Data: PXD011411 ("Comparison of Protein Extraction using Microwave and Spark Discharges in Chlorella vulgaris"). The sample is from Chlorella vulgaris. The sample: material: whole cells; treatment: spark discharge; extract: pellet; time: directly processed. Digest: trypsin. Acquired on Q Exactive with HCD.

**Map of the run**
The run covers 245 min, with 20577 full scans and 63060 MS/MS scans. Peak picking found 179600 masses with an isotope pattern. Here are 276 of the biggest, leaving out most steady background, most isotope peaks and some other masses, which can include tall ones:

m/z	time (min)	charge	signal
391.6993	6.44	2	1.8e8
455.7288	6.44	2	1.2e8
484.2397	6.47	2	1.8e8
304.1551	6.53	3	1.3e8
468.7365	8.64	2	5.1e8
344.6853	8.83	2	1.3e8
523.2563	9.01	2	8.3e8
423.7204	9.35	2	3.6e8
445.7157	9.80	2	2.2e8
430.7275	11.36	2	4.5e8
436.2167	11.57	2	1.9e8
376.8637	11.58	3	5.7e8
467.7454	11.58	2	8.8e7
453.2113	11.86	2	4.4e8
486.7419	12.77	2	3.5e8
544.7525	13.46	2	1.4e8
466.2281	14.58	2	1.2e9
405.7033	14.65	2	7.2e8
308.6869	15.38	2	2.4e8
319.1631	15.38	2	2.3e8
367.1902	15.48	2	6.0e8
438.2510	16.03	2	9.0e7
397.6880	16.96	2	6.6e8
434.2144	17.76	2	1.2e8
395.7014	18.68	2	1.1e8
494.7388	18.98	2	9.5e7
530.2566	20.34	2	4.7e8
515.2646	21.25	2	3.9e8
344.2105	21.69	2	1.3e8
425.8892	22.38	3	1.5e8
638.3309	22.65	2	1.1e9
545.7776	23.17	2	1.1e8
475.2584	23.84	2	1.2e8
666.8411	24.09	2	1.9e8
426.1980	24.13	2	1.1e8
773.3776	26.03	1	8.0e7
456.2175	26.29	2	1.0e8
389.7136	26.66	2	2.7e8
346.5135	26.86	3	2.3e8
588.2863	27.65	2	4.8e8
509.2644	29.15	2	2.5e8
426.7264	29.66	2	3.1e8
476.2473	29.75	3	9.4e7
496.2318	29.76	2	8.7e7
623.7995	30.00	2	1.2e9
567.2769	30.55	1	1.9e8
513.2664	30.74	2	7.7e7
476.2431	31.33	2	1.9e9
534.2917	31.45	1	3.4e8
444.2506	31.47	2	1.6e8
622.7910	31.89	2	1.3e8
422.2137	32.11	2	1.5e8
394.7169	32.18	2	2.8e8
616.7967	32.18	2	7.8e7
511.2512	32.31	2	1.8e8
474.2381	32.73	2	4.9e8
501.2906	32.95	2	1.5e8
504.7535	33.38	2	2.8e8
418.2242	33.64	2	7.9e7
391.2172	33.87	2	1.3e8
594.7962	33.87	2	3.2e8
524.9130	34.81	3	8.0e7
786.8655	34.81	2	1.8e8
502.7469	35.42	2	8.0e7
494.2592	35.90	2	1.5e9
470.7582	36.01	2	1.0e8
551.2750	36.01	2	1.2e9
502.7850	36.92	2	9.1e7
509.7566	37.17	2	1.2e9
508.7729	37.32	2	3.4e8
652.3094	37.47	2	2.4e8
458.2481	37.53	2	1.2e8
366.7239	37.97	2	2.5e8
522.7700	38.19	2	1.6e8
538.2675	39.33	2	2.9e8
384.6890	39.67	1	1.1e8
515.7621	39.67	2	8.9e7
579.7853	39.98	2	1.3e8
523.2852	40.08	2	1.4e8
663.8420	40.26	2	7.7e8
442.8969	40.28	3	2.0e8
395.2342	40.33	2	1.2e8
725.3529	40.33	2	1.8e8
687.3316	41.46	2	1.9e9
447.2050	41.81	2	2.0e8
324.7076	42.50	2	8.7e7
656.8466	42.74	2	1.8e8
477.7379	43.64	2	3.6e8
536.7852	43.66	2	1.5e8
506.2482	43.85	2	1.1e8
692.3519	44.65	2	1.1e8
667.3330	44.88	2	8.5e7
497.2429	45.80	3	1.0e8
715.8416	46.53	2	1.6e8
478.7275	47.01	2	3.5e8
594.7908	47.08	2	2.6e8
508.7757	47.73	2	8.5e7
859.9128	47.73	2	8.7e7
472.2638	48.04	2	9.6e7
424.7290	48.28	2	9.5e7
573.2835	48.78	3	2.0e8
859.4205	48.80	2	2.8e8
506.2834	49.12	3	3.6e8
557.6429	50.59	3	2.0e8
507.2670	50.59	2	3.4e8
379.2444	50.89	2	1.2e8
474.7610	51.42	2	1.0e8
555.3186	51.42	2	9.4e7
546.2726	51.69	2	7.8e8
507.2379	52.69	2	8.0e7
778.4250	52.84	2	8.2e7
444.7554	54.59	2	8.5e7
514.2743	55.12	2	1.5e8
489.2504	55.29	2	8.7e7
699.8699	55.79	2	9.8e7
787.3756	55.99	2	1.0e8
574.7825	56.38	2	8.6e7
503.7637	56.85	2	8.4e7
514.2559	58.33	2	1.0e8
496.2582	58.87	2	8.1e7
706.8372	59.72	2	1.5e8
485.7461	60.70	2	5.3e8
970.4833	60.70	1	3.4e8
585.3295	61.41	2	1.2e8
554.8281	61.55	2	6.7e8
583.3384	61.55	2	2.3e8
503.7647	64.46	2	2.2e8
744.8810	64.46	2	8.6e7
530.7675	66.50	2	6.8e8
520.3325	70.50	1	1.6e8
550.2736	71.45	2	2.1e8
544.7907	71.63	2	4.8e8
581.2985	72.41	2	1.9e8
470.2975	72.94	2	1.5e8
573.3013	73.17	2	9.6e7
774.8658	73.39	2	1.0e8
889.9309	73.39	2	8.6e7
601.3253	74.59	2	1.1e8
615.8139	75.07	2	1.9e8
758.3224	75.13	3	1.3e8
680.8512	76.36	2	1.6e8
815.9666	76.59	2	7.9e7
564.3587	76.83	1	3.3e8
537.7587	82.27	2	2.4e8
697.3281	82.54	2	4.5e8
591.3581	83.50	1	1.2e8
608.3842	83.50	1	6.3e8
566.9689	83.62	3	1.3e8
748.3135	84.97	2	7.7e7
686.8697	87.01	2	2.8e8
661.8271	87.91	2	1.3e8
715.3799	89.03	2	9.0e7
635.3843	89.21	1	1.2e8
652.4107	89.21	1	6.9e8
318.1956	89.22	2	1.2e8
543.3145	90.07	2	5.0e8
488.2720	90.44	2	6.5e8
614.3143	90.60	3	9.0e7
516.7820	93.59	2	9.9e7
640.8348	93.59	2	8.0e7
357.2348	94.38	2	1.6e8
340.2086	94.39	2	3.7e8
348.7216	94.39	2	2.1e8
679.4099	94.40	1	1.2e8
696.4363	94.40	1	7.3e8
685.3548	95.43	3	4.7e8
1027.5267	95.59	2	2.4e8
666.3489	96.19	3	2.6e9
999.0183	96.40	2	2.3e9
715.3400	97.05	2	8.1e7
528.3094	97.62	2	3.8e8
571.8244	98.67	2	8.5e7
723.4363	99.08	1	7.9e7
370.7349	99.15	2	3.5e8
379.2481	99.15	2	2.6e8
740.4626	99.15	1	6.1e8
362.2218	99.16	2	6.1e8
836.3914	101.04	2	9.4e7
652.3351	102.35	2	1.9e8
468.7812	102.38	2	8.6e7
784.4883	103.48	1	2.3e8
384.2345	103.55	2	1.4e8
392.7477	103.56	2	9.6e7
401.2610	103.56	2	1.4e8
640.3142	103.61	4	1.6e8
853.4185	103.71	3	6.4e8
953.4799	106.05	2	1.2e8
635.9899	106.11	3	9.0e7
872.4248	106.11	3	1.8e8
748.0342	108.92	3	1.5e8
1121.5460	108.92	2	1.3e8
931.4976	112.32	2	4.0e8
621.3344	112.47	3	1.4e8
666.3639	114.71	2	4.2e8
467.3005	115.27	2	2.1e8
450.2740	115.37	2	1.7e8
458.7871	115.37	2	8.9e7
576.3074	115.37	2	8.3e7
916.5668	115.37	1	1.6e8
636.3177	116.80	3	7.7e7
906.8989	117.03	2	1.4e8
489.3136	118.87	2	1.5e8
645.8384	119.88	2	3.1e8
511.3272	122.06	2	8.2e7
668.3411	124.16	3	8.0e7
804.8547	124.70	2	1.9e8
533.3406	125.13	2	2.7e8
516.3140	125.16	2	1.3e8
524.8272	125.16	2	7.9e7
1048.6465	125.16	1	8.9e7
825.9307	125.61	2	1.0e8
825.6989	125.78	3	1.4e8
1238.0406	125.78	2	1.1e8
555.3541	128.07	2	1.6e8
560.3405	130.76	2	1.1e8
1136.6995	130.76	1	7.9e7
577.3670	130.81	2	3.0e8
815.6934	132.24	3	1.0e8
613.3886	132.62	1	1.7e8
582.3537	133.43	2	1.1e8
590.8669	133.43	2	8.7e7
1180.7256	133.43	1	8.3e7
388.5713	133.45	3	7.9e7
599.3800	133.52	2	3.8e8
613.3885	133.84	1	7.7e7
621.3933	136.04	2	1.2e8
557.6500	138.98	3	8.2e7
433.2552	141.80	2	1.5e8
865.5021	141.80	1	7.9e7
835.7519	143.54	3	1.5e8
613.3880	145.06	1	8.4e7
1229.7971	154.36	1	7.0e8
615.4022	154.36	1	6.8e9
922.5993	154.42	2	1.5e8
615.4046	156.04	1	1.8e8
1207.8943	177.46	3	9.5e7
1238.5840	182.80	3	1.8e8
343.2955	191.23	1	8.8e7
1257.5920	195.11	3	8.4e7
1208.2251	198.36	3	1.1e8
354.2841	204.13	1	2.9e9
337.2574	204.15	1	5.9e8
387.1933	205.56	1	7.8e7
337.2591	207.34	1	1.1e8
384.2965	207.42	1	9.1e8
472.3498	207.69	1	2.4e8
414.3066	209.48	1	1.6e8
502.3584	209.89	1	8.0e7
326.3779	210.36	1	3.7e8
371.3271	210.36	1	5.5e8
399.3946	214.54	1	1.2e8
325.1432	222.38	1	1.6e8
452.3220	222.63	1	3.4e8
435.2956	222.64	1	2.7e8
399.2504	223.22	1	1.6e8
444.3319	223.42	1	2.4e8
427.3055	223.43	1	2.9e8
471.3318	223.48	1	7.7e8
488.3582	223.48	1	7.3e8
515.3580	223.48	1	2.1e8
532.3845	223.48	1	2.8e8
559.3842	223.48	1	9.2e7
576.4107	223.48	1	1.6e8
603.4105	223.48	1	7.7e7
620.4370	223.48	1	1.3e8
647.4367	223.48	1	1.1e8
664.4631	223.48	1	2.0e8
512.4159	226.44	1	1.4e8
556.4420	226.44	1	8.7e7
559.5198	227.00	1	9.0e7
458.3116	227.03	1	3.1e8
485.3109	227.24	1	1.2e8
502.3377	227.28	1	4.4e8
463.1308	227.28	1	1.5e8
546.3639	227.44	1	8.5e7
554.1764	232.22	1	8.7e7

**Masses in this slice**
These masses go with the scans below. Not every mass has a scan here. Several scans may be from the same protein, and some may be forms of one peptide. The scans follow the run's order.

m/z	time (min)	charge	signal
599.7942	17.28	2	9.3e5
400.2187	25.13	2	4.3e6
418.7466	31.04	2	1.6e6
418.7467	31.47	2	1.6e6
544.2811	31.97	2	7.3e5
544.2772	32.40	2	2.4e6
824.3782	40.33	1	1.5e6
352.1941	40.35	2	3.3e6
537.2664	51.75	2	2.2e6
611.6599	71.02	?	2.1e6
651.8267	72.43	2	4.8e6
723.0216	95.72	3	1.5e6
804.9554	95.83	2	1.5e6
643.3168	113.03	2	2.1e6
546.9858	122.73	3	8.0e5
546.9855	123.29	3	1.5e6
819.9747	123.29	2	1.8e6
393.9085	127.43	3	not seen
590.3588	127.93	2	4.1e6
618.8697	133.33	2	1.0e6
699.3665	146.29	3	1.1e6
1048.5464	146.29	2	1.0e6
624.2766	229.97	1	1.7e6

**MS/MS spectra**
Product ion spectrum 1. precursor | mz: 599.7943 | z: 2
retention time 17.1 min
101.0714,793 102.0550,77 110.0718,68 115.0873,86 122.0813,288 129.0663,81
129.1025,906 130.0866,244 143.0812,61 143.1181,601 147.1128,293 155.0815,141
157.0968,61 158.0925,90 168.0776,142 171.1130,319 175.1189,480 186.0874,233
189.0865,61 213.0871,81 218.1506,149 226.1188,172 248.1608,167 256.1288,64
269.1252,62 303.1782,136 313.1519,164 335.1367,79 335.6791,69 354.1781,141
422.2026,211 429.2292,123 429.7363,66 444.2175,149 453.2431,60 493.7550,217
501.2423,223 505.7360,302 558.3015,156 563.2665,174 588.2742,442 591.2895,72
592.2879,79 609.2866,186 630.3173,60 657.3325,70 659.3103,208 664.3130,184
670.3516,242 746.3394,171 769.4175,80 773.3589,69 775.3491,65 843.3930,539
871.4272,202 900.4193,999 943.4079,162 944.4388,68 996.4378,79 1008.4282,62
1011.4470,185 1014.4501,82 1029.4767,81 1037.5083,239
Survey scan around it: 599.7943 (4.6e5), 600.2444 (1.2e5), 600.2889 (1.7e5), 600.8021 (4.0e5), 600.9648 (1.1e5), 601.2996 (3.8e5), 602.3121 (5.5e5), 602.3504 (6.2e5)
Ranking: {"AVQGPSASGPGDR": "confident, 99%"}
From: Uncharacterized protein (D9Q98_010144, A0A9D4YWD8)
Peak identities: {"y1": 175.1189, "y4": 444.2175, "y5": 501.2423, "y6": 588.2742, "y7": 659.3103, "y8": 746.3394, "y9": 843.3930, "y9(2+)": 422.2026, "y10": 900.4193, "b2": 171.1130, "b5": 453.2431, "y1-17": 158.0925, "y11-17": 1011.4470, "y11-18(2+)": 505.7360, "a2": 143.1181, "precursor-17(2+)": 591.2895, "int GP": 155.0815, "int QG": 186.0874, "int PSA": 256.1288, "int GPSA": 313.1519, "imm Q": 101.0714}

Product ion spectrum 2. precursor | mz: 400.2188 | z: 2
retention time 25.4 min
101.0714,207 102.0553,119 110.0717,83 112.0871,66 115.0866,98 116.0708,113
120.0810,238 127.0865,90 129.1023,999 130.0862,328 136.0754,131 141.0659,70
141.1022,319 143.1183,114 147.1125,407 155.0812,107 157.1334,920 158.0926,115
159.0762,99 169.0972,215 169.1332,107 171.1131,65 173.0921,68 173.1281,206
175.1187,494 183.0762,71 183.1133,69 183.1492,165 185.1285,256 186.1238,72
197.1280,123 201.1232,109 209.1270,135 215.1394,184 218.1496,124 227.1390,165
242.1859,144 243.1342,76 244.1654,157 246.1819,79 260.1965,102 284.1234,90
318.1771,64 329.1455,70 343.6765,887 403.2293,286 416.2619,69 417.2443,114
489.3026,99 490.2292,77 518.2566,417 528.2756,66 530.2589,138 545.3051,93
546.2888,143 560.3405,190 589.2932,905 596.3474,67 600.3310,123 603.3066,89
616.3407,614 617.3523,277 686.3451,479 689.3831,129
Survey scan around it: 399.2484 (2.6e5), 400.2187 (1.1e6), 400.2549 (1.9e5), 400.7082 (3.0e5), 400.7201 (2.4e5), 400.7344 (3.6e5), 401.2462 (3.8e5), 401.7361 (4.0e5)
Ranking: {"LPADVER": "probable, 90%"}
From: Uncharacterized protein (D9Q98_010144, A0A9D4YWD8)
Peak identities: {"y1": 175.1187, "y3": 403.2293, "y4": 518.2566, "y5": 589.2932, "y6": 686.3451, "y6(2+)": 343.6765, "y1-17": 158.0926, "a2": 183.1492, "int PAD": 284.1234, "imm E": 102.0553, "imm R-17": 112.0871}

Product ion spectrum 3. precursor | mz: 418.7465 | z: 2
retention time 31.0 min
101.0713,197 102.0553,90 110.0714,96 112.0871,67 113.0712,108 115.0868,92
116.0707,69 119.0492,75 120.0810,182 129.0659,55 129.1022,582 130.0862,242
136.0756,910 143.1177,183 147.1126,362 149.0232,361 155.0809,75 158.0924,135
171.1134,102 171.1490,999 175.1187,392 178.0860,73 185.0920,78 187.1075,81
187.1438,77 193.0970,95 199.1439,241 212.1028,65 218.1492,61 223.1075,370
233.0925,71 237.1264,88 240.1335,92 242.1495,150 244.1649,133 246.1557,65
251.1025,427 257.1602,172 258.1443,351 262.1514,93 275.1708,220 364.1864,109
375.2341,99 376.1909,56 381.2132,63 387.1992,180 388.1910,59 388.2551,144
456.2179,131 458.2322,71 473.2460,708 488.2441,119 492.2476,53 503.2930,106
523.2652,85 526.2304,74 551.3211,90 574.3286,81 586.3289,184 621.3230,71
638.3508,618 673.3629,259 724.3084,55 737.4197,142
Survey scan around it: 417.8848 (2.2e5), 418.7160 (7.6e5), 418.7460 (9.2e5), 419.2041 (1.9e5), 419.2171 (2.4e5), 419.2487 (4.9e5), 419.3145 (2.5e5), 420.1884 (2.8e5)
Ranking: {"VVSYLQK": "confident, 99%"}
From: Uncharacterized protein (D9Q98_010144, A0A9D4YWD8)
Peak identities: {"y1": 147.1126, "y2": 275.1708, "y3": 388.2551, "y4": 551.3211, "y5": 638.3508, "y6": 737.4197, "b2": 199.1439, "y1-18": 129.1022, "y1-17": 130.0862, "y2-18": 257.1602, "y2-17": 258.1443, "y5-17": 621.3230, "a2": 171.1490, "int SYLQ": 492.2476, "imm Q": 101.0713, "imm Y": 136.0756}
Further peaks fit a co-eluting peptide: YSLPNSR, charge 2, m/z 418.72; its peaks: y1 175.1187, b2 251.1025, y2 262.1514, b3 364.1864, y3 376.1909, y4 473.2460, y5 586.3289, y6 673.3629

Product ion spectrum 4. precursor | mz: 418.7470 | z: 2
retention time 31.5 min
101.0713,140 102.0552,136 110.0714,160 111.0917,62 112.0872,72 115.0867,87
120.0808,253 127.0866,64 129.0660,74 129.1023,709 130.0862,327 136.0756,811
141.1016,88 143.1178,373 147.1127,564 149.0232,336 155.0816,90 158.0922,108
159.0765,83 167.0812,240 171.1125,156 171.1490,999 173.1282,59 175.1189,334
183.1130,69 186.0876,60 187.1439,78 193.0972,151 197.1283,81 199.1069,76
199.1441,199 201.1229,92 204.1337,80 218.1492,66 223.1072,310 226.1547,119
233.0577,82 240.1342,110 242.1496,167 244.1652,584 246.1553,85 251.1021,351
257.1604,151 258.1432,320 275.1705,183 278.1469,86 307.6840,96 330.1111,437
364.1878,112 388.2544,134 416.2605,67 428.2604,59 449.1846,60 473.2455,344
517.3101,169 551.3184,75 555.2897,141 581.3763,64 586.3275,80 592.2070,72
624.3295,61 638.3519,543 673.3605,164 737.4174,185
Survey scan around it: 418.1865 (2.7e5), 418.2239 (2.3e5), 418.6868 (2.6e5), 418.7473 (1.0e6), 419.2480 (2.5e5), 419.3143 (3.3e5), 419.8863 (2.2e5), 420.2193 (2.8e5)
Same precursor as scan 3. Recurring here: that scan's b2, y1, y2, y3, y4, y5 and y6.
Ranking: {"VVSYLQK": "confident, 99%"}
From: Uncharacterized protein (D9Q98_010144, A0A9D4YWD8)
Peak identities: {"y1": 147.1127, "y2": 275.1705, "y3": 388.2544, "y4": 551.3184, "y5": 638.3519, "y6": 737.4174, "b2": 199.1441, "y1-18": 129.1023, "y1-17": 130.0862, "y2-18": 257.1604, "y2-17": 258.1432, "b6-17": 673.3605, "a2": 171.1490, "int SYL": 364.1878, "imm Q": 101.0713, "imm Y": 136.0756}

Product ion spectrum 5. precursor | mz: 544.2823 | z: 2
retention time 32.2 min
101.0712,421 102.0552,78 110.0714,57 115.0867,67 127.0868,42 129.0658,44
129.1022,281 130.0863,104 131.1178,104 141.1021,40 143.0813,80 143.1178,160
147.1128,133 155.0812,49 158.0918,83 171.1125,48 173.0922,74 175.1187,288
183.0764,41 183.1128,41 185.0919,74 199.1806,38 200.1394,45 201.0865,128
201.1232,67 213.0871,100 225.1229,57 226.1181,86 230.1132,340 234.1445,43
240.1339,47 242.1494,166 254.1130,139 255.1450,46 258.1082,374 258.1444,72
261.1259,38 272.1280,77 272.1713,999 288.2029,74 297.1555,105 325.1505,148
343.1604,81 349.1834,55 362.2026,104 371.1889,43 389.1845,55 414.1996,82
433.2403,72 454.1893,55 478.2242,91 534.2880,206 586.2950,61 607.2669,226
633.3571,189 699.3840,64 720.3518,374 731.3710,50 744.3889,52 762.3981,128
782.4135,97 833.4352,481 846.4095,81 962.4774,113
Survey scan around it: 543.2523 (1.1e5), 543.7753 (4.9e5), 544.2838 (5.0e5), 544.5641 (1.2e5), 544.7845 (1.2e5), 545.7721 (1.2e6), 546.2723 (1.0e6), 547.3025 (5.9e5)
Ranking: {"LQM[Oxidation]LAQDPR": "confident, 99%"}
From: Uncharacterized protein (D9Q98_010144, A0A9D4YWD8)
Peak identities: {"y1": 175.1187, "y2": 272.1713, "y5": 586.2950, "y6": 699.3840, "y7": 846.4095, "b2": 242.1494, "b3": 389.1845, "y1-17": 158.0918, "y2-17": 255.1450, "y7-64": 782.4135, "b2-17": 225.1229, "imm Q": 101.0712}

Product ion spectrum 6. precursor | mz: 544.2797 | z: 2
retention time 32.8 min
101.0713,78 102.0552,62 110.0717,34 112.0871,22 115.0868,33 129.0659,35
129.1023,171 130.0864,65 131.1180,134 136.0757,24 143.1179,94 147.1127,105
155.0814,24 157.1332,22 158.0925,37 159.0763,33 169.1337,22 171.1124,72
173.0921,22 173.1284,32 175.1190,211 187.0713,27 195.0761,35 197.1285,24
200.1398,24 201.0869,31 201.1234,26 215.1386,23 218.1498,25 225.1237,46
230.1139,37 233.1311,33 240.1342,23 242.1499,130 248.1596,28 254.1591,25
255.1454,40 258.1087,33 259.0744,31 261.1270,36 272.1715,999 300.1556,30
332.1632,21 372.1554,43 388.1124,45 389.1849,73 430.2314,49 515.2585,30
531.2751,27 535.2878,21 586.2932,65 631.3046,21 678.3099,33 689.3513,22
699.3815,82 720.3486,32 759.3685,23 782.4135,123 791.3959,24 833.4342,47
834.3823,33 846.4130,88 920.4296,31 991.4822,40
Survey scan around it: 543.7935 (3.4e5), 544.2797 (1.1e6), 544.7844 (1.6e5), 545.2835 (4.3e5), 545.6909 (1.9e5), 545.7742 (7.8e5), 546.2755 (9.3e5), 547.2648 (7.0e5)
The same precursor as scan 5. Shared peaks include that scan's b2, b3, y1, y2, y5, y6 and y7.
Ranking: {"LQM[Oxidation]LAQDPR": "confident, 99%"}
From: Uncharacterized protein (D9Q98_010144, A0A9D4YWD8)
Peak identities: {"y1": 175.1190, "y2": 272.1715, "y4": 515.2585, "y5": 586.2932, "y6": 699.3815, "y7": 846.4130, "b2": 242.1499, "b3": 389.1849, "y1-17": 158.0925, "y2-18": 254.1591, "y2-17": 255.1454, "y7-64": 782.4135, "b2-17": 225.1237, "b3-17": 372.1554, "int M[Oxidation]L-28": 233.1311, "int M[Oxidation]L": 261.1270, "int M[Oxidation]LA": 332.1632, "imm Q": 101.0713, "imm R-17": 112.0871}

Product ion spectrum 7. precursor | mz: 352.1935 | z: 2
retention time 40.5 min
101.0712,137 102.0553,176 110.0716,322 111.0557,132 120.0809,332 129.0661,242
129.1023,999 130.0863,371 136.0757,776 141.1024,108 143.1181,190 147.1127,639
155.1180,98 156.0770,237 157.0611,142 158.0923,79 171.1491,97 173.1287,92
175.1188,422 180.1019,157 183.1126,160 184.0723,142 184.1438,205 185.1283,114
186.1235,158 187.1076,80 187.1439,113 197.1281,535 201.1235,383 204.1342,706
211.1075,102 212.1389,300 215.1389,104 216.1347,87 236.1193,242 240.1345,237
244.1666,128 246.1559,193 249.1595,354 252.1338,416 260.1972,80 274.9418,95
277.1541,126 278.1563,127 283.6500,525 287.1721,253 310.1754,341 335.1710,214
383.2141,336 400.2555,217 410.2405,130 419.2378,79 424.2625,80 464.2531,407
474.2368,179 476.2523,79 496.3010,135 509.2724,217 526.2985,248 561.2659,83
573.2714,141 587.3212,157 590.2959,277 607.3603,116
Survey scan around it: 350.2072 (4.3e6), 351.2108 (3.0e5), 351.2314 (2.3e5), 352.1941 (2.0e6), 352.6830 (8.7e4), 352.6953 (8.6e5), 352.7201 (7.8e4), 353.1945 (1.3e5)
Ranking: not identified

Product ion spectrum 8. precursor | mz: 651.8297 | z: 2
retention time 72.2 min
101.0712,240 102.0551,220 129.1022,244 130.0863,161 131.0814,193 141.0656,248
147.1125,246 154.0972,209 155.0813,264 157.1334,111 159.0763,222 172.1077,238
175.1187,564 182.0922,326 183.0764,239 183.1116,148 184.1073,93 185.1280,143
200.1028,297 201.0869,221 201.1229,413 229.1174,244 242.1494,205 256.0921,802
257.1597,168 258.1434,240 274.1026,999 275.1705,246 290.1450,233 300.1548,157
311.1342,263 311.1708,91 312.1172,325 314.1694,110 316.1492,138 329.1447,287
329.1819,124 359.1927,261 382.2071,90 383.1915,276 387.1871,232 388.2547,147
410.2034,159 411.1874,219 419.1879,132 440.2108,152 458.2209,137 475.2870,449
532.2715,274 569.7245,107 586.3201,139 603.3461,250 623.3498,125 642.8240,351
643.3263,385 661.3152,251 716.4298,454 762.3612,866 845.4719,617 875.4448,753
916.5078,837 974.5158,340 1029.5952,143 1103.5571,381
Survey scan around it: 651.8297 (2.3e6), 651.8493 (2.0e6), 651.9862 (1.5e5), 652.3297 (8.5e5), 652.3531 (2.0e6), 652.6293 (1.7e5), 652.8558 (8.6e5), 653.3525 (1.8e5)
Ranking: {"QAEVLTEIEDR": "confident, 99%"}
From: Uncharacterized protein (D9Q98_010144, A0A9D4YWD8)
Peak identities: {"y1": 175.1187, "y2": 290.1450, "y3": 419.1879, "y4": 532.2715, "y5": 661.3152, "y6": 762.3612, "y7": 875.4448, "y8": 974.5158, "y9": 1103.5571, "b2": 200.1028, "b3": 329.1447, "b2-18": 182.0922, "b2-17": 183.0764, "b3-18": 311.1342, "b3-17": 312.1172, "b4-18": 410.2034, "b4-17": 411.1874, "a1": 101.0712, "a2": 172.1077, "precursor-18(2+)": 642.8240, "int AEV": 300.1548, "imm E": 102.0551, "precursor-18(2+) 13C": 643.3263}
Further peaks fit a co-eluting peptide: ASDLAELQSLQK, charge 2, m/z 651.85; its peaks: y1 147.1125, b2 159.0763, b3 274.1026, y2 275.1705, b4 387.1871, y3 388.2547, b5 458.2209, y4 475.2870, y5 603.3461, y6 716.4298, y7 845.4719, y8 916.5078, y9 1029.5952

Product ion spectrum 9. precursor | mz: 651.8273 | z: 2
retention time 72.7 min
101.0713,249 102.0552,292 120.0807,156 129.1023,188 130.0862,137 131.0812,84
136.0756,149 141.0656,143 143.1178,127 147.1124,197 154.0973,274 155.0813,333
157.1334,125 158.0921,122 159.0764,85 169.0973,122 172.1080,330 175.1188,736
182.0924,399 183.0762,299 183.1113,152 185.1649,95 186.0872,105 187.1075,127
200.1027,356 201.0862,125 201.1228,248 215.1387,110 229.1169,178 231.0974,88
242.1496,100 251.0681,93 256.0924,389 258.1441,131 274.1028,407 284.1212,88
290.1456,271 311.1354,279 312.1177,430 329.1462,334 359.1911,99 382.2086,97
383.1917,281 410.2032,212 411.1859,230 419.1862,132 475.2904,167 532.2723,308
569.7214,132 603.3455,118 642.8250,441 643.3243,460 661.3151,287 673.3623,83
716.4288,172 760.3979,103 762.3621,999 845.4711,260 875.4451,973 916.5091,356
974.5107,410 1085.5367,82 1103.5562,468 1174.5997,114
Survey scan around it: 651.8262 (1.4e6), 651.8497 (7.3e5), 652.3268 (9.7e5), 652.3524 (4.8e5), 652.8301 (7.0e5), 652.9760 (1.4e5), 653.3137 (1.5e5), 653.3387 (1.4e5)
Same precursor as scan 8. Recurring here: that scan's y2, y3, y4, y5, y6, y7, y8 and y9.
Ranking: {"QAEVLTEIEDR": "confident, 99%"}
From: Uncharacterized protein (D9Q98_010144, A0A9D4YWD8)
Peak identities: {"y1": 175.1188, "y2": 290.1456, "y3": 419.1862, "y4": 532.2723, "y5": 661.3151, "y6": 762.3621, "y7": 875.4451, "y8": 974.5107, "y9": 1103.5562, "y10": 1174.5997, "b2": 200.1027, "b3": 329.1462, "y1-17": 158.0921, "y9-18": 1085.5367, "b2-18": 182.0924, "b2-17": 183.0762, "b3-18": 311.1354, "b3-17": 312.1177, "b4-18": 410.2032, "b4-17": 411.1859, "a1": 101.0713, "a2": 172.1080, "precursor-18(2+)": 642.8250, "int AE": 201.0862, "int EV-28": 201.1228, "int LT": 215.1387, "int EV": 229.1169, "int TE": 231.0974, "imm E": 102.0552, "precursor-18(2+) 13C": 643.3243}
Further peaks fit a co-eluting peptide: ASDLAELQSLQK, charge 2, m/z 651.85; its peaks: y1 147.1124, b2 159.0764, b3 274.1028, y4 475.2904, y5 603.3455, y6 716.4288, y7 845.4711, y8 916.5091

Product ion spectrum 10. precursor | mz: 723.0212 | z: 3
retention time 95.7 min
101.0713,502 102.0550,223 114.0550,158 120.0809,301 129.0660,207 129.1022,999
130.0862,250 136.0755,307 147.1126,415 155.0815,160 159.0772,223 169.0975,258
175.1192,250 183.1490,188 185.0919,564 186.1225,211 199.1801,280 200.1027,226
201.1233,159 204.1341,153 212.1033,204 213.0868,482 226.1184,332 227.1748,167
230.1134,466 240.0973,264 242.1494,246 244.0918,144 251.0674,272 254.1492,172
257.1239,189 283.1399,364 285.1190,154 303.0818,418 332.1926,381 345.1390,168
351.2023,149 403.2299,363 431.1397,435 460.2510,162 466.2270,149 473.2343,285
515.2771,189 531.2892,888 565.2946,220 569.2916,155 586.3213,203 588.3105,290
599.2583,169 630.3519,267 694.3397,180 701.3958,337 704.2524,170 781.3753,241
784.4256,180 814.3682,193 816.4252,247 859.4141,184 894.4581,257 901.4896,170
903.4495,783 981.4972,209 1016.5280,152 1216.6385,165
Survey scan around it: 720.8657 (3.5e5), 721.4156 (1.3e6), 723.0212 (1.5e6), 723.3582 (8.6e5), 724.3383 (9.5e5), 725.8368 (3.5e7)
Ranking: unassigned

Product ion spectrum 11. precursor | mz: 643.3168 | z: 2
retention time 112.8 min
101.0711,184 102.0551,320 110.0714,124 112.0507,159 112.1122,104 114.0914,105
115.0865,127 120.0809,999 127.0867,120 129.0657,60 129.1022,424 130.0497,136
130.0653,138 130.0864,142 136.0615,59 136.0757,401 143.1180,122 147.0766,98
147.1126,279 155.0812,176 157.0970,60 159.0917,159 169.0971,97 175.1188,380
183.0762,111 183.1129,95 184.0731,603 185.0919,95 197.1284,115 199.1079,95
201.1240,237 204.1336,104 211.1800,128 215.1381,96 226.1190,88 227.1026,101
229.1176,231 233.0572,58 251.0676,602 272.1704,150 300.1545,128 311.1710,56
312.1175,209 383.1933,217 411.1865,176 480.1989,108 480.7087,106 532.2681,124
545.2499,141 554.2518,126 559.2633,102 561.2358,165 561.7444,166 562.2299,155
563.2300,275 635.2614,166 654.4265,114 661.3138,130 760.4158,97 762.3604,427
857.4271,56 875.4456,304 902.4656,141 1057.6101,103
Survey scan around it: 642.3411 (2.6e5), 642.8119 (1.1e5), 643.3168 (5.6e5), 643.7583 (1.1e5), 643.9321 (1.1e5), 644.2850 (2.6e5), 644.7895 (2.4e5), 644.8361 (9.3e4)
Compared with scan 9, this peptide measures about 17.02 Da lighter. The peaks in common include that scan's y1, y4, y5, y6 and y7. Shifted by that mass: that scan's b2 to 183.0762, b3 to 312.1175.
Ranking: {"[Gln->pyro-Glu]-QAEVLTEIEDR": "confident, 99%"}
From: Uncharacterized protein (D9Q98_010144, A0A9D4YWD8)
Peak identities: {"y1": 175.1188, "y4": 532.2681, "y5": 661.3138, "y6": 762.3604, "y7": 875.4456, "b2": 183.0762, "b3": 312.1175, "b4": 411.1865, "y7-18": 857.4271, "a2": 155.0812, "a4": 383.1933, "imm Q": 101.0711, "imm E": 102.0551}

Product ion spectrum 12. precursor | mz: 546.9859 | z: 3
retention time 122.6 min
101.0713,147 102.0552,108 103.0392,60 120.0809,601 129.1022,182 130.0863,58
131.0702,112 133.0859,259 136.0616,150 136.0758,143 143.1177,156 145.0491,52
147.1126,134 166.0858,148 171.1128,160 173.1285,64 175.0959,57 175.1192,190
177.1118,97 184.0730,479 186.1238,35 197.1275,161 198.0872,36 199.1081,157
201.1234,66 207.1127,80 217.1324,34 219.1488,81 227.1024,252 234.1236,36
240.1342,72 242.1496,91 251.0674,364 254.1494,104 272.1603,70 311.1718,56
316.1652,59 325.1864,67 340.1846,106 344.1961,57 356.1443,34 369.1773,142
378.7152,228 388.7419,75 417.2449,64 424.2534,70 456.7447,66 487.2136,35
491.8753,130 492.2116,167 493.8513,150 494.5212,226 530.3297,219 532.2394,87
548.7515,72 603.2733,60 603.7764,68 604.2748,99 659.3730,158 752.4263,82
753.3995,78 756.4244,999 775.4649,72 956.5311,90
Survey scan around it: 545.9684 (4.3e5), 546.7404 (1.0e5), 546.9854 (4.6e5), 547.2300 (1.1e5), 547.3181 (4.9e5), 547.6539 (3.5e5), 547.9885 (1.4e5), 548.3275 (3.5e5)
Ranking: {"VALGTLQSLPEIIER": "confident, 99%"}
From: Uncharacterized protein (D9Q98_010144, A0A9D4YWD8)
Peak identities: {"y1": 175.1192, "y3": 417.2449, "y4": 530.3297, "y5": 659.3730, "y6": 756.4244, "y6(2+)": 378.7152, "b2": 171.1128, "b5-18": 424.2534, "b8-18": 752.4263, "a2": 143.1177, "int ALG": 242.1496, "int LGT-18": 254.1494, "int LGT": 272.1603, "int LPE": 340.1846, "imm Q": 101.0713, "imm E": 102.0552}

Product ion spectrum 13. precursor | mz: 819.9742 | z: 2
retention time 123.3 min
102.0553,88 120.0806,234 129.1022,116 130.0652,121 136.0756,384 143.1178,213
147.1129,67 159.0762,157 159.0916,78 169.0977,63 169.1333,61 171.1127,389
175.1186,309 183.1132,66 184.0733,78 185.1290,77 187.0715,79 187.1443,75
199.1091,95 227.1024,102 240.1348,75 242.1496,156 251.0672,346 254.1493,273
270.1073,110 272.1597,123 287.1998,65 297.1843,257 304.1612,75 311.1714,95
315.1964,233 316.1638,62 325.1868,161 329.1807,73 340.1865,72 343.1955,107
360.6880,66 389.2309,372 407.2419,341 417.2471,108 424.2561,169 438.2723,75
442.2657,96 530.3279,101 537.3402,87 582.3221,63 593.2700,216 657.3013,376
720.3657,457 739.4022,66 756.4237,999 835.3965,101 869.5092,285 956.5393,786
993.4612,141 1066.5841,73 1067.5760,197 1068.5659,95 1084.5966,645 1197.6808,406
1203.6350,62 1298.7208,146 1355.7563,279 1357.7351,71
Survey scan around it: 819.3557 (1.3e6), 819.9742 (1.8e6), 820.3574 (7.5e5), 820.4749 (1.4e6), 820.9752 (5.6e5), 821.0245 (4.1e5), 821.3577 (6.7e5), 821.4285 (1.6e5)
Same neutral mass as scan 12, at another charge. Recurring here: that scan's b2, y1, y3, y4 and y6.
Ranking: {"VALGTLQSLPEIIER": "confident, 99%"}
From: Uncharacterized protein (D9Q98_010144, A0A9D4YWD8)
Peak identities: {"y1": 175.1186, "y2": 304.1612, "y3": 417.2471, "y4": 530.3279, "y6": 756.4237, "y7": 869.5092, "y8": 956.5393, "y9": 1084.5966, "y10": 1197.6808, "y11": 1298.7208, "y12": 1355.7563, "b2": 171.1127, "b5": 442.2657, "y6-17": 739.4022, "y9-18": 1066.5841, "y9-17": 1067.5760, "b5-18": 424.2561, "b6-18": 537.3402, "a2": 143.1178, "int GT": 159.0762, "int AL": 185.1290, "int PE-28": 199.1091, "int PE": 227.1024, "int LQ": 242.1496, "int LGT-18": 254.1493, "int LGT": 272.1597, "int LQS-18": 311.1714, "int TLQ-18": 325.1868, "int LQS": 329.1807, "int LPE": 340.1865, "int TLQ": 343.1955, "imm E": 102.0553}

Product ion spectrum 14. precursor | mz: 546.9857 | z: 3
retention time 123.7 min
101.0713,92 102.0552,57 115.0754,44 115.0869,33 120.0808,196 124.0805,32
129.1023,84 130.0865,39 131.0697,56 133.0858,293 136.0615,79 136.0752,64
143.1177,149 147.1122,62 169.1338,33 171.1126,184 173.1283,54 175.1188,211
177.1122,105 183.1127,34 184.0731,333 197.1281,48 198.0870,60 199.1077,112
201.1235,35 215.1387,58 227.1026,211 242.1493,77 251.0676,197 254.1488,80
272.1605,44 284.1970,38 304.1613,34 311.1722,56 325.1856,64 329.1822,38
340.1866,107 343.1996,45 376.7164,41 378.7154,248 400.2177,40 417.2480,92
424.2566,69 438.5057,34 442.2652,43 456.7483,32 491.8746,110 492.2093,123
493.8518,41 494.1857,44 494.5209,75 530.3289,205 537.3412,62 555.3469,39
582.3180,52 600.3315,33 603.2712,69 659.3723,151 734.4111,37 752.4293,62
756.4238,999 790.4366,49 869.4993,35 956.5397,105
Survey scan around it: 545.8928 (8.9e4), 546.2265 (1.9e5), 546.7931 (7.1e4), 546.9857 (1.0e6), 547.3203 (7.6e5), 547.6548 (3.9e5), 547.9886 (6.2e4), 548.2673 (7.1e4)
Same precursor as scan 12. The peaks in common include that scan's b2, y1, y3, y4, y5, y6 and y6(2+).
Ranking: {"VALGTLQSLPEIIER": "confident, 99%"}
From: Uncharacterized protein (D9Q98_010144, A0A9D4YWD8)
Peak identities: {"y1": 175.1188, "y2": 304.1613, "y3": 417.2480, "y4": 530.3289, "y5": 659.3723, "y6": 756.4238, "y6(2+)": 378.7154, "y8": 956.5397, "b2": 171.1126, "b3": 284.1970, "b5": 442.2652, "b6": 555.3469, "y3-17": 400.2177, "b5-18": 424.2566, "b6-18": 537.3412, "b8-18": 752.4293, "a2": 143.1177, "int SL-28": 173.1283, "int SL-18": 183.1127, "int TL-18": 197.1281, "int PE-28": 199.1077, "int SL": 201.1235, "int TL": 215.1387, "int PE": 227.1026, "int LQ": 242.1493, "int LGT-18": 254.1488, "int LGT": 272.1605, "int LQS-18": 311.1722, "int TLQ-18": 325.1856, "int LQS": 329.1822, "int LPE": 340.1866, "int TLQ": 343.1996, "imm Q": 101.0713, "imm E": 102.0552}

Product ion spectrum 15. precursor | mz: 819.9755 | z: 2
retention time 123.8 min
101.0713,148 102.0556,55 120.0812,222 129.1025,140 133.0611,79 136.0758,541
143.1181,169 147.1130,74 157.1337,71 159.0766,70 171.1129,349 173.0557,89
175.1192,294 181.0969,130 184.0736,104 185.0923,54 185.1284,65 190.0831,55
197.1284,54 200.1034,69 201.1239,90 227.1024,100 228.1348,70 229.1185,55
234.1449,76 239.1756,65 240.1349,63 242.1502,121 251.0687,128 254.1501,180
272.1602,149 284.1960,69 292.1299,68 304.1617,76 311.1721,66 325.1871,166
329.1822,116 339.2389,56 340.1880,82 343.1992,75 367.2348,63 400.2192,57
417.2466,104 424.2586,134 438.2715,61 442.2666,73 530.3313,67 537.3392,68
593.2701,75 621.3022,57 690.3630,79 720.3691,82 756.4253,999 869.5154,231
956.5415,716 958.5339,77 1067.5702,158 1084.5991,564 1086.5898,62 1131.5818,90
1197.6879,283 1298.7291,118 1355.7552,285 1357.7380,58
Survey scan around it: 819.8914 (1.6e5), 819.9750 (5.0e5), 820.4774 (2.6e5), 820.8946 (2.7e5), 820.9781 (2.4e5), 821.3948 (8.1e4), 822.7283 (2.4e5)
The same neutral mass as scan 12, at another charge. Recurring here: scan 12's b2, y1, y3, y4 and y6.
Ranking: {"VALGTLQSLPEIIER": "confident, 99%"}
From: Uncharacterized protein (D9Q98_010144, A0A9D4YWD8)
Peak identities: {"y1": 175.1192, "y2": 304.1617, "y3": 417.2466, "y4": 530.3313, "y6": 756.4253, "y7": 869.5154, "y8": 956.5415, "y9": 1084.5991, "y10": 1197.6879, "y11": 1298.7291, "y12": 1355.7552, "b2": 171.1129, "b3": 284.1960, "b5": 442.2666, "y3-17": 400.2192, "y9-17": 1067.5702, "b5-18": 424.2586, "b6-18": 537.3392, "a2": 143.1181, "int AL-28": 157.1337, "int GT": 159.0766, "int AL": 185.1284, "int SL": 201.1239, "int PE": 227.1024, "int LQ": 242.1502, "int LGT-18": 254.1501, "int LGT": 272.1602, "int LQS-18": 311.1721, "int TLQ-18": 325.1871, "int LQS": 329.1822, "int LPE": 340.1880, "int TLQ": 343.1992, "imm Q": 101.0713, "imm E": 102.0556}

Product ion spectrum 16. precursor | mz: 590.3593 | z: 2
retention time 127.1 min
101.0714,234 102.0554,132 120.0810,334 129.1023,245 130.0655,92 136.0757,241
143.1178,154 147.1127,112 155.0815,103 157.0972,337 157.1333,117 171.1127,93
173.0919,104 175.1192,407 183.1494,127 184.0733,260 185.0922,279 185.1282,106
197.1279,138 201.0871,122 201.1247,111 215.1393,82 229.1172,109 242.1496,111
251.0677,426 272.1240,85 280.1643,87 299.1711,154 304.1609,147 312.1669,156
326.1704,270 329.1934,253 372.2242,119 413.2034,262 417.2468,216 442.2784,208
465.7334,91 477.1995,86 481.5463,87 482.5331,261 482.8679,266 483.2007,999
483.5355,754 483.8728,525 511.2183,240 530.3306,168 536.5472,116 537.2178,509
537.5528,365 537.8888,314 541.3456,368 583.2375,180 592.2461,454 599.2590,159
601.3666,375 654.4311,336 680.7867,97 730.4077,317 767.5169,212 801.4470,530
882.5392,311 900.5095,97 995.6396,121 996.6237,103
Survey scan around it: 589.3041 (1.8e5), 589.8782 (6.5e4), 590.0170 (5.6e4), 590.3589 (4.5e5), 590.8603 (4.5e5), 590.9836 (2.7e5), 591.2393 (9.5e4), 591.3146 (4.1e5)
Ranking: {"SPLDLLVLPGR": "confident, 99%"}
From: Uncharacterized protein (D9Q98_010144, A0A9D4YWD8)
Peak identities: {"y1": 175.1192, "y3": 329.1934, "y4": 442.2784, "y5": 541.3456, "y6": 654.4311, "y7": 767.5169, "y8": 882.5392, "b2": 185.0922, "b4": 413.2034, "y3-17": 312.1669, "b3-18": 280.1643, "a2": 157.0972, "int PLD": 326.1704}
Further peaks fit a co-eluting peptide: GALGLTDDQVAEALLER, charge 3, m/z 590.98; its peaks: b3 242.1496, b4 299.1711, y2 304.1609, y3 417.2468, y4 530.3306, y5 601.3666, y6 730.4077, y7 801.4470, y8 900.5095

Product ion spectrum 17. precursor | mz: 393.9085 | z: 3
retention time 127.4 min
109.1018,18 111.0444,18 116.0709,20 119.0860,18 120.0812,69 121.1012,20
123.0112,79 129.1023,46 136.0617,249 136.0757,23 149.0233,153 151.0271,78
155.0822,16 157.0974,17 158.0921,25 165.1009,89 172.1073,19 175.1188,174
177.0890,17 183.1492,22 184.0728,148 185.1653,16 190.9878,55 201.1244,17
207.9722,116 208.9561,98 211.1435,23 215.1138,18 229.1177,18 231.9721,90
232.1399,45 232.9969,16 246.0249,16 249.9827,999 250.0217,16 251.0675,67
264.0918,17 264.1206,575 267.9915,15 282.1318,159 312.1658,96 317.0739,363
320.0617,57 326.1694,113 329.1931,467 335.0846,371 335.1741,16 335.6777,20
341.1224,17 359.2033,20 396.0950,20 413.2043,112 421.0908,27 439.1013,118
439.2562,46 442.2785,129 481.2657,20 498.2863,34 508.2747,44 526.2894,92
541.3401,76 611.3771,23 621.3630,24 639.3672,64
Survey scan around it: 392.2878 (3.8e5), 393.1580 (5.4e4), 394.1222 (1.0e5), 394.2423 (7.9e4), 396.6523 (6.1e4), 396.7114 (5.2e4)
Same neutral mass as scan 16, at another charge and at about the same time. Shared peaks include scan 16's b4, y1, y3, y4 and y5.
Ranking: {"SPLDLLVLPGR": "confident, 99%"}
From: Uncharacterized protein (D9Q98_010144, A0A9D4YWD8)
Peak identities: {"y1": 175.1188, "y2": 232.1399, "y3": 329.1931, "y3(2+)": 165.1009, "y4": 442.2785, "y5": 541.3401, "b4": 413.2043, "b5": 526.2894, "b6": 639.3672, "y1-17": 158.0921, "y2-17": 215.1138, "y3-17": 312.1658, "b5-18": 508.2747, "b6-18": 621.3630, "a2": 157.0974, "a6": 611.3771, "int PLD": 326.1694, "int PLDL": 439.2562}

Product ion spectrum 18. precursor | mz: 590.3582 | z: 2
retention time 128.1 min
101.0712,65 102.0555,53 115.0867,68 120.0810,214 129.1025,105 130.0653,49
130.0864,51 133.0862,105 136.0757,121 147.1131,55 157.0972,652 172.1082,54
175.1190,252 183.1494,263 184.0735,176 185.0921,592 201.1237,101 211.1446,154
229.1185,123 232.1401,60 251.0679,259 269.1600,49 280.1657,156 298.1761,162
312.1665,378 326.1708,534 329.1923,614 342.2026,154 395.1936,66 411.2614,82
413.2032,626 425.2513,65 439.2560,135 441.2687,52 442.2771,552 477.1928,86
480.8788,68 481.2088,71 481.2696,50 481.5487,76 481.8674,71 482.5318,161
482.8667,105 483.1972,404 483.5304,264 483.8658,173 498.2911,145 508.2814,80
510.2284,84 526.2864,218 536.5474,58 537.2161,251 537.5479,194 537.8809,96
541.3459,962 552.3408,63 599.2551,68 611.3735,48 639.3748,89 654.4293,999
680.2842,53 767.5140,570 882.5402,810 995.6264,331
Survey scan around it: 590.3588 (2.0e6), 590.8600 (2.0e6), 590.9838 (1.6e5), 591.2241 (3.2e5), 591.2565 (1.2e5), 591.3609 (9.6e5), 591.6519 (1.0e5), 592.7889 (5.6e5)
Same neutral mass as scan 17, in a different charge state. Shared peaks include scan 17's b4, b5, b6, y1, y2, y3, y4 and y5.
Ranking: {"SPLDLLVLPGR": "confident, 99%"}
From: Uncharacterized protein (D9Q98_010144, A0A9D4YWD8)
Peak identities: {"y1": 175.1190, "y2": 232.1401, "y3": 329.1923, "y4": 442.2771, "y5": 541.3459, "y6": 654.4293, "y7": 767.5140, "y8": 882.5402, "y9": 995.6264, "b2": 185.0921, "b3": 298.1761, "b4": 413.2032, "b5": 526.2864, "b6": 639.3748, "y3-17": 312.1665, "y4-17": 425.2513, "b3-18": 280.1657, "b4-18": 395.1936, "b5-18": 508.2814, "a2": 157.0972, "a5": 498.2911, "a6": 611.3735, "int PL-28": 183.1494, "int LD-28": 201.1237, "int PL": 211.1446, "int LD": 229.1185, "int PLD": 326.1708, "int LDL": 342.2026, "int PLDL": 439.2560, "int DLLV": 441.2687, "int PLDLL": 552.3408}

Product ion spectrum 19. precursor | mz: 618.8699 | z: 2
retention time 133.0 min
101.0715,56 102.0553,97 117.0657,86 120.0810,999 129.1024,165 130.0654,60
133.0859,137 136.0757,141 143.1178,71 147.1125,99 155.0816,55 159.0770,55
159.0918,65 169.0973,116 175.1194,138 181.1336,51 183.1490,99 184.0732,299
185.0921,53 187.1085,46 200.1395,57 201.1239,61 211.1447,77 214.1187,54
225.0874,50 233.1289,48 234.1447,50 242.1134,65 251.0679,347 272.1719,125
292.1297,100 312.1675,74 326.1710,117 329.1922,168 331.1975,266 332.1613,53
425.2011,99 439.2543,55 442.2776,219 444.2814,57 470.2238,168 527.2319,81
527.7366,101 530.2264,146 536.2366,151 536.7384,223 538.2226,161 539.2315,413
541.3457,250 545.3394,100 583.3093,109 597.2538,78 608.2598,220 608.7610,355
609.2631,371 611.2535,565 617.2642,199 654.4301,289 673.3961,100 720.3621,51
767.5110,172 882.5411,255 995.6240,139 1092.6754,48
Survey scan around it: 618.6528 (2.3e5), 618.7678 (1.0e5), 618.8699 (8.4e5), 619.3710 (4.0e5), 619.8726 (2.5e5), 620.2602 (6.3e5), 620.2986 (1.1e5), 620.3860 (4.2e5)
Against scan 16, the neutral mass is about 57.02 Da heavier. The peaks in common include that scan's y1, y3, y4, y5, y6, y7 and y8. Shifted by that mass: scan 16's b2 to 242.1134, b4 to 470.2238.
Ranking: {"[Carbamidomethyl]-SPLDLLVLPGR": "probable, 85%", "none of these": "unlikely, 15%"}
From: Uncharacterized protein (D9Q98_010144, A0A9D4YWD8)
Peak identities: {"y1": 175.1194, "y3": 329.1922, "y4": 442.2776, "y5": 541.3457, "y6": 654.4301, "y7": 767.5110, "y8": 882.5411, "y9": 995.6240, "y10": 1092.6754, "b2": 242.1134, "b4": 470.2238, "b5": 583.3093, "y3-17": 312.1675, "a1": 117.0657, "a2": 214.1187, "int PLD": 326.1710, "int PLDL": 439.2543}

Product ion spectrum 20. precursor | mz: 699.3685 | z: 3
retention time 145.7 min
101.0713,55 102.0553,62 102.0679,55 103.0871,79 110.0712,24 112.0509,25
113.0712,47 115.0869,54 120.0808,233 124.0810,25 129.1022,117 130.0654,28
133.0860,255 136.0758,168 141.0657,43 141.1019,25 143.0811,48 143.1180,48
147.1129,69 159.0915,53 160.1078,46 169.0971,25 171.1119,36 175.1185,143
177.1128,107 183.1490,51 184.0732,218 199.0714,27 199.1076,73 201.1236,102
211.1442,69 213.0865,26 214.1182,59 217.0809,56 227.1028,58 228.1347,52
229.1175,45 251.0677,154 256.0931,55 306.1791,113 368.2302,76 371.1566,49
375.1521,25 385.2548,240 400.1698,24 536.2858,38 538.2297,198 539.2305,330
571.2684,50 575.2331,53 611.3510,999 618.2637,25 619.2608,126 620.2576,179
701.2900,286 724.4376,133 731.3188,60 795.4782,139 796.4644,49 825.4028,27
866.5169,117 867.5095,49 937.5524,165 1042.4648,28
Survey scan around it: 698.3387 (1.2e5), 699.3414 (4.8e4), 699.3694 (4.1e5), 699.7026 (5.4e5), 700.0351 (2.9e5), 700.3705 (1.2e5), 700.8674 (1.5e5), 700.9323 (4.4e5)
Ranking: {"GTDTEAGVLDTVAAAIPEPLR": "confident, 99%"}
From: Uncharacterized protein (D9Q98_010144, A0A9D4YWD8)
Peak identities: {"y1": 175.1185, "y3": 385.2548, "y5": 611.3510, "y5(2+)": 306.1791, "y6": 724.4376, "y7": 795.4782, "y8": 866.5169, "y9": 937.5524, "b4": 375.1521, "b6": 575.2331, "b8": 731.3188, "y3-17": 368.2302, "b2-18": 141.0657, "b3-18": 256.0931, "b11-18": 1042.4648, "int AAA": 214.1182, "int AGV": 228.1347, "imm E": 102.0553}

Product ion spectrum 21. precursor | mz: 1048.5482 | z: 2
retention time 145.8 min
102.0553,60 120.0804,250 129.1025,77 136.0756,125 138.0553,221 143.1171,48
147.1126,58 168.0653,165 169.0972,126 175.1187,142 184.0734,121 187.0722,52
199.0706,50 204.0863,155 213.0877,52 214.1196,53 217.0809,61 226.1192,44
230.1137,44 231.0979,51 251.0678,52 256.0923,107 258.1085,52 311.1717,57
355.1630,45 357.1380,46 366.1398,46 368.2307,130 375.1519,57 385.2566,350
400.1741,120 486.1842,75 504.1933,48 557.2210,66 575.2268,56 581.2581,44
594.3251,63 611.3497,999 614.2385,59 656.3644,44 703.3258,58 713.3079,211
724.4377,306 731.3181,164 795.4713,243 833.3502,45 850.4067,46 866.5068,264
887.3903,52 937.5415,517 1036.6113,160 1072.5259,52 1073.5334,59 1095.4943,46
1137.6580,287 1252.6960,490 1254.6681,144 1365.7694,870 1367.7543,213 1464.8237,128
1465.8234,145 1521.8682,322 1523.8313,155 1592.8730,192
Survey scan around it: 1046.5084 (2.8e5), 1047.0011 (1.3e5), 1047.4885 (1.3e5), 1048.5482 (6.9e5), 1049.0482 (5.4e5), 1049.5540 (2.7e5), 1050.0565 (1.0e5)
The same neutral mass as scan 20, at another charge and at about the same time. Shared peaks include that scan's b8, y1, y3, y5, y6, y7, y8 and y9.
Ranking: {"GTDTEAGVLDTVAAAIPEPLR": "confident, 99%"}
From: Uncharacterized protein (D9Q98_010144, A0A9D4YWD8)
Peak identities: {"y1": 175.1187, "y3": 385.2566, "y5": 611.3497, "y6": 724.4377, "y7": 795.4713, "y8": 866.5068, "y9": 937.5415, "y10": 1036.6113, "y11": 1137.6580, "y12": 1252.6960, "y13": 1365.7694, "y14": 1464.8237, "y15": 1521.8682, "y16": 1592.8730, "b4": 375.1519, "b5": 504.1933, "b6": 575.2268, "b8": 731.3181, "y3-17": 368.2307, "y5-17": 594.3251, "b3-18": 256.0923, "b4-18": 357.1380, "b5-18": 486.1842, "b6-18": 557.2210, "b7-18": 614.2385, "b8-18": 713.3079, "a8": 703.3258, "int TD-18": 199.0706, "int TE-18": 213.0877, "int AAA": 214.1196, "int TD": 217.0809, "int TE": 231.0979, "int EAG": 258.1085, "imm E": 102.0553, "y14 13C": 1465.8234}

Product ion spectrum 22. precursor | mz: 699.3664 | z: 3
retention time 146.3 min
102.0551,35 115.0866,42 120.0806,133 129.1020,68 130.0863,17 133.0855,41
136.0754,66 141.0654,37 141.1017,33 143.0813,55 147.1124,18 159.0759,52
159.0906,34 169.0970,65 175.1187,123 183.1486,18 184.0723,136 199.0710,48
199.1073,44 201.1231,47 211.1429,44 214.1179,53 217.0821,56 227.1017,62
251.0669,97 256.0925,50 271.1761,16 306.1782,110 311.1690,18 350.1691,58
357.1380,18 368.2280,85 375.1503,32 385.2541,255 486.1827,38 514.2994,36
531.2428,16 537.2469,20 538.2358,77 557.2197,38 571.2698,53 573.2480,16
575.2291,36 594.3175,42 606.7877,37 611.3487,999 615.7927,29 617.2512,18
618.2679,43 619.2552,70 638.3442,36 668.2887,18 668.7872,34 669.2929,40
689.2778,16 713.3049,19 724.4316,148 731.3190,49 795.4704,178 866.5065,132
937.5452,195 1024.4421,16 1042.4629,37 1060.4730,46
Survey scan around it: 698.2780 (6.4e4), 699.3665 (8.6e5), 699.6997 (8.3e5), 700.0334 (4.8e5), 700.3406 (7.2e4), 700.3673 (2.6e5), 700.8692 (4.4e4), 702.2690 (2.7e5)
The same neutral mass as scan 21, in a different charge state and at about the same time. Shared peaks include scan 21's b8, y1, y3, y5, y6, y7, y8 and y9.
Ranking: {"GTDTEAGVLDTVAAAIPEPLR": "confident, 99%"}
From: Uncharacterized protein (D9Q98_010144, A0A9D4YWD8)
Peak identities: {"y1": 175.1187, "y3": 385.2541, "y4": 514.2994, "y5": 611.3487, "y5(2+)": 306.1782, "y6": 724.4316, "y7": 795.4704, "y8": 866.5065, "y9": 937.5452, "b2": 159.0759, "b4": 375.1503, "b6": 575.2291, "b8": 731.3190, "b11": 1060.4730, "y2-17": 271.1761, "y3-17": 368.2280, "y5-17": 594.3175, "b2-18": 141.0654, "b3-18": 256.0925, "b4-18": 357.1380, "b5-18": 486.1827, "b6-18": 557.2197, "b8-18": 713.3049, "b11-18": 1042.4629, "int AA-28": 115.0866, "int AA": 143.0813, "int IP-28": 183.1486, "int TD-18": 199.0710, "int PE-28": 199.1073, "int TV": 201.1231, "int IP": 211.1429, "int AAA": 214.1179, "int TD": 217.0821, "int PE": 227.1017, "imm E": 102.0551}

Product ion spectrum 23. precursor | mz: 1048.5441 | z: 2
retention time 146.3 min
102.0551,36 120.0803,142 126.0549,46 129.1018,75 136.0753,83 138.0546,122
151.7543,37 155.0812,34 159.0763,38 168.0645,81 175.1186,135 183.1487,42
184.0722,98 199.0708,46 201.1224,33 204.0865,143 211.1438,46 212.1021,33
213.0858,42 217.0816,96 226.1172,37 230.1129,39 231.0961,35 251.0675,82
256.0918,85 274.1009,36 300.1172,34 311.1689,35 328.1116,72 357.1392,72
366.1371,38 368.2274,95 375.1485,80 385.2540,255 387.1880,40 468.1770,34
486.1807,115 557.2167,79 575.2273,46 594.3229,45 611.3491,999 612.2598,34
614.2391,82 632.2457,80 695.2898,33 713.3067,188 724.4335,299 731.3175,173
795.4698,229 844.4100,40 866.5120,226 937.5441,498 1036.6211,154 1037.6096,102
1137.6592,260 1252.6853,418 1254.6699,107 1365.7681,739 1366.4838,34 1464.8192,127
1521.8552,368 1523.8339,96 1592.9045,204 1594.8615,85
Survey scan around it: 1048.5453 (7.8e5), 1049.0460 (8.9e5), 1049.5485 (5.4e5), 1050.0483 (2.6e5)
The same neutral mass as scan 22, at another charge and at about the same time. The peaks in common include scan 22's b8, y1, y3, y5, y6, y7, y8 and y9.
Ranking: {"GTDTEAGVLDTVAAAIPEPLR": "confident, 99%"}
From: Uncharacterized protein (D9Q98_010144, A0A9D4YWD8)
Peak identities: {"y1": 175.1186, "y3": 385.2540, "y5": 611.3491, "y6": 724.4335, "y7": 795.4698, "y8": 866.5120, "y9": 937.5441, "y10": 1036.6211, "y11": 1137.6592, "y12": 1252.6853, "y13": 1365.7681, "y14": 1464.8192, "y15": 1521.8552, "y16": 1592.9045, "b2": 159.0763, "b3": 274.1009, "b4": 375.1485, "b6": 575.2273, "b7": 632.2457, "b8": 731.3175, "b9": 844.4100, "y3-17": 368.2274, "y5-17": 594.3229, "b3-18": 256.0918, "b4-18": 357.1392, "b5-18": 486.1807, "b6-18": 557.2167, "b7-18": 614.2391, "b8-18": 713.3067, "int IP-28": 183.1487, "int TD-18": 199.0708, "int TV": 201.1224, "int IP": 211.1438, "int TE-18": 213.0858, "int TD": 217.0816, "int TE": 231.0961, "int DTVA": 387.1880, "imm E": 102.0551}

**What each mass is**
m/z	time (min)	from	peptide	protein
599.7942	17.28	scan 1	AVQGPSASGPGDR	Uncharacterized protein (A0A9D4YWD8)
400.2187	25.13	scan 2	LPADVER	Uncharacterized protein (A0A9D4YWD8)
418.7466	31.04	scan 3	VVSYLQK	Uncharacterized protein (A0A9D4YWD8)
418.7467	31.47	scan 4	VVSYLQK	Uncharacterized protein (A0A9D4YWD8)
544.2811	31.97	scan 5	LQM[Oxidation]LAQDPR	Uncharacterized protein (A0A9D4YWD8)
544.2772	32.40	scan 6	LQM[Oxidation]LAQDPR	Uncharacterized protein (A0A9D4YWD8)
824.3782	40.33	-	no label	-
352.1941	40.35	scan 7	no label	-
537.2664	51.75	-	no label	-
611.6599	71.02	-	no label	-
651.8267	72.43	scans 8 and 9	QAEVLTEIEDR	Uncharacterized protein (A0A9D4YWD8)
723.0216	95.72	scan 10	no label	-
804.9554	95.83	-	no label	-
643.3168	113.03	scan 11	[Gln->pyro-Glu]-QAEVLTEIEDR	Uncharacterized protein (A0A9D4YWD8)
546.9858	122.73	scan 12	VALGTLQSLPEIIER	Uncharacterized protein (A0A9D4YWD8)
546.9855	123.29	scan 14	VALGTLQSLPEIIER	Uncharacterized protein (A0A9D4YWD8)
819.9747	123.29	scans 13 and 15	VALGTLQSLPEIIER	Uncharacterized protein (A0A9D4YWD8)
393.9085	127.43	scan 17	SPLDLLVLPGR	Uncharacterized protein (A0A9D4YWD8)
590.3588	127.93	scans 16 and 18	SPLDLLVLPGR	Uncharacterized protein (A0A9D4YWD8)
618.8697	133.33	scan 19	[Carbamidomethyl]-SPLDLLVLPGR	Uncharacterized protein (A0A9D4YWD8)
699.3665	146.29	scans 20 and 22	GTDTEAGVLDTVAAAIPEPLR	Uncharacterized protein (A0A9D4YWD8)
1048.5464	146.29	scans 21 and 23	GTDTEAGVLDTVAAAIPEPLR	Uncharacterized protein (A0A9D4YWD8)
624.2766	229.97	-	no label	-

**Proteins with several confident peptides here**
- Scans 1, 2, 3, 4, 5, 6, 8, 9, 11, 12, 13, 14, 15, 16, 17, 18, 19, 20, 21, 22 and 23: 8 peptides of Uncharacterized protein (D9Q98_010144, A0A9D4YWD8). These scans cover residues 35-47, 54-95 and 101-139 of its 310 residues.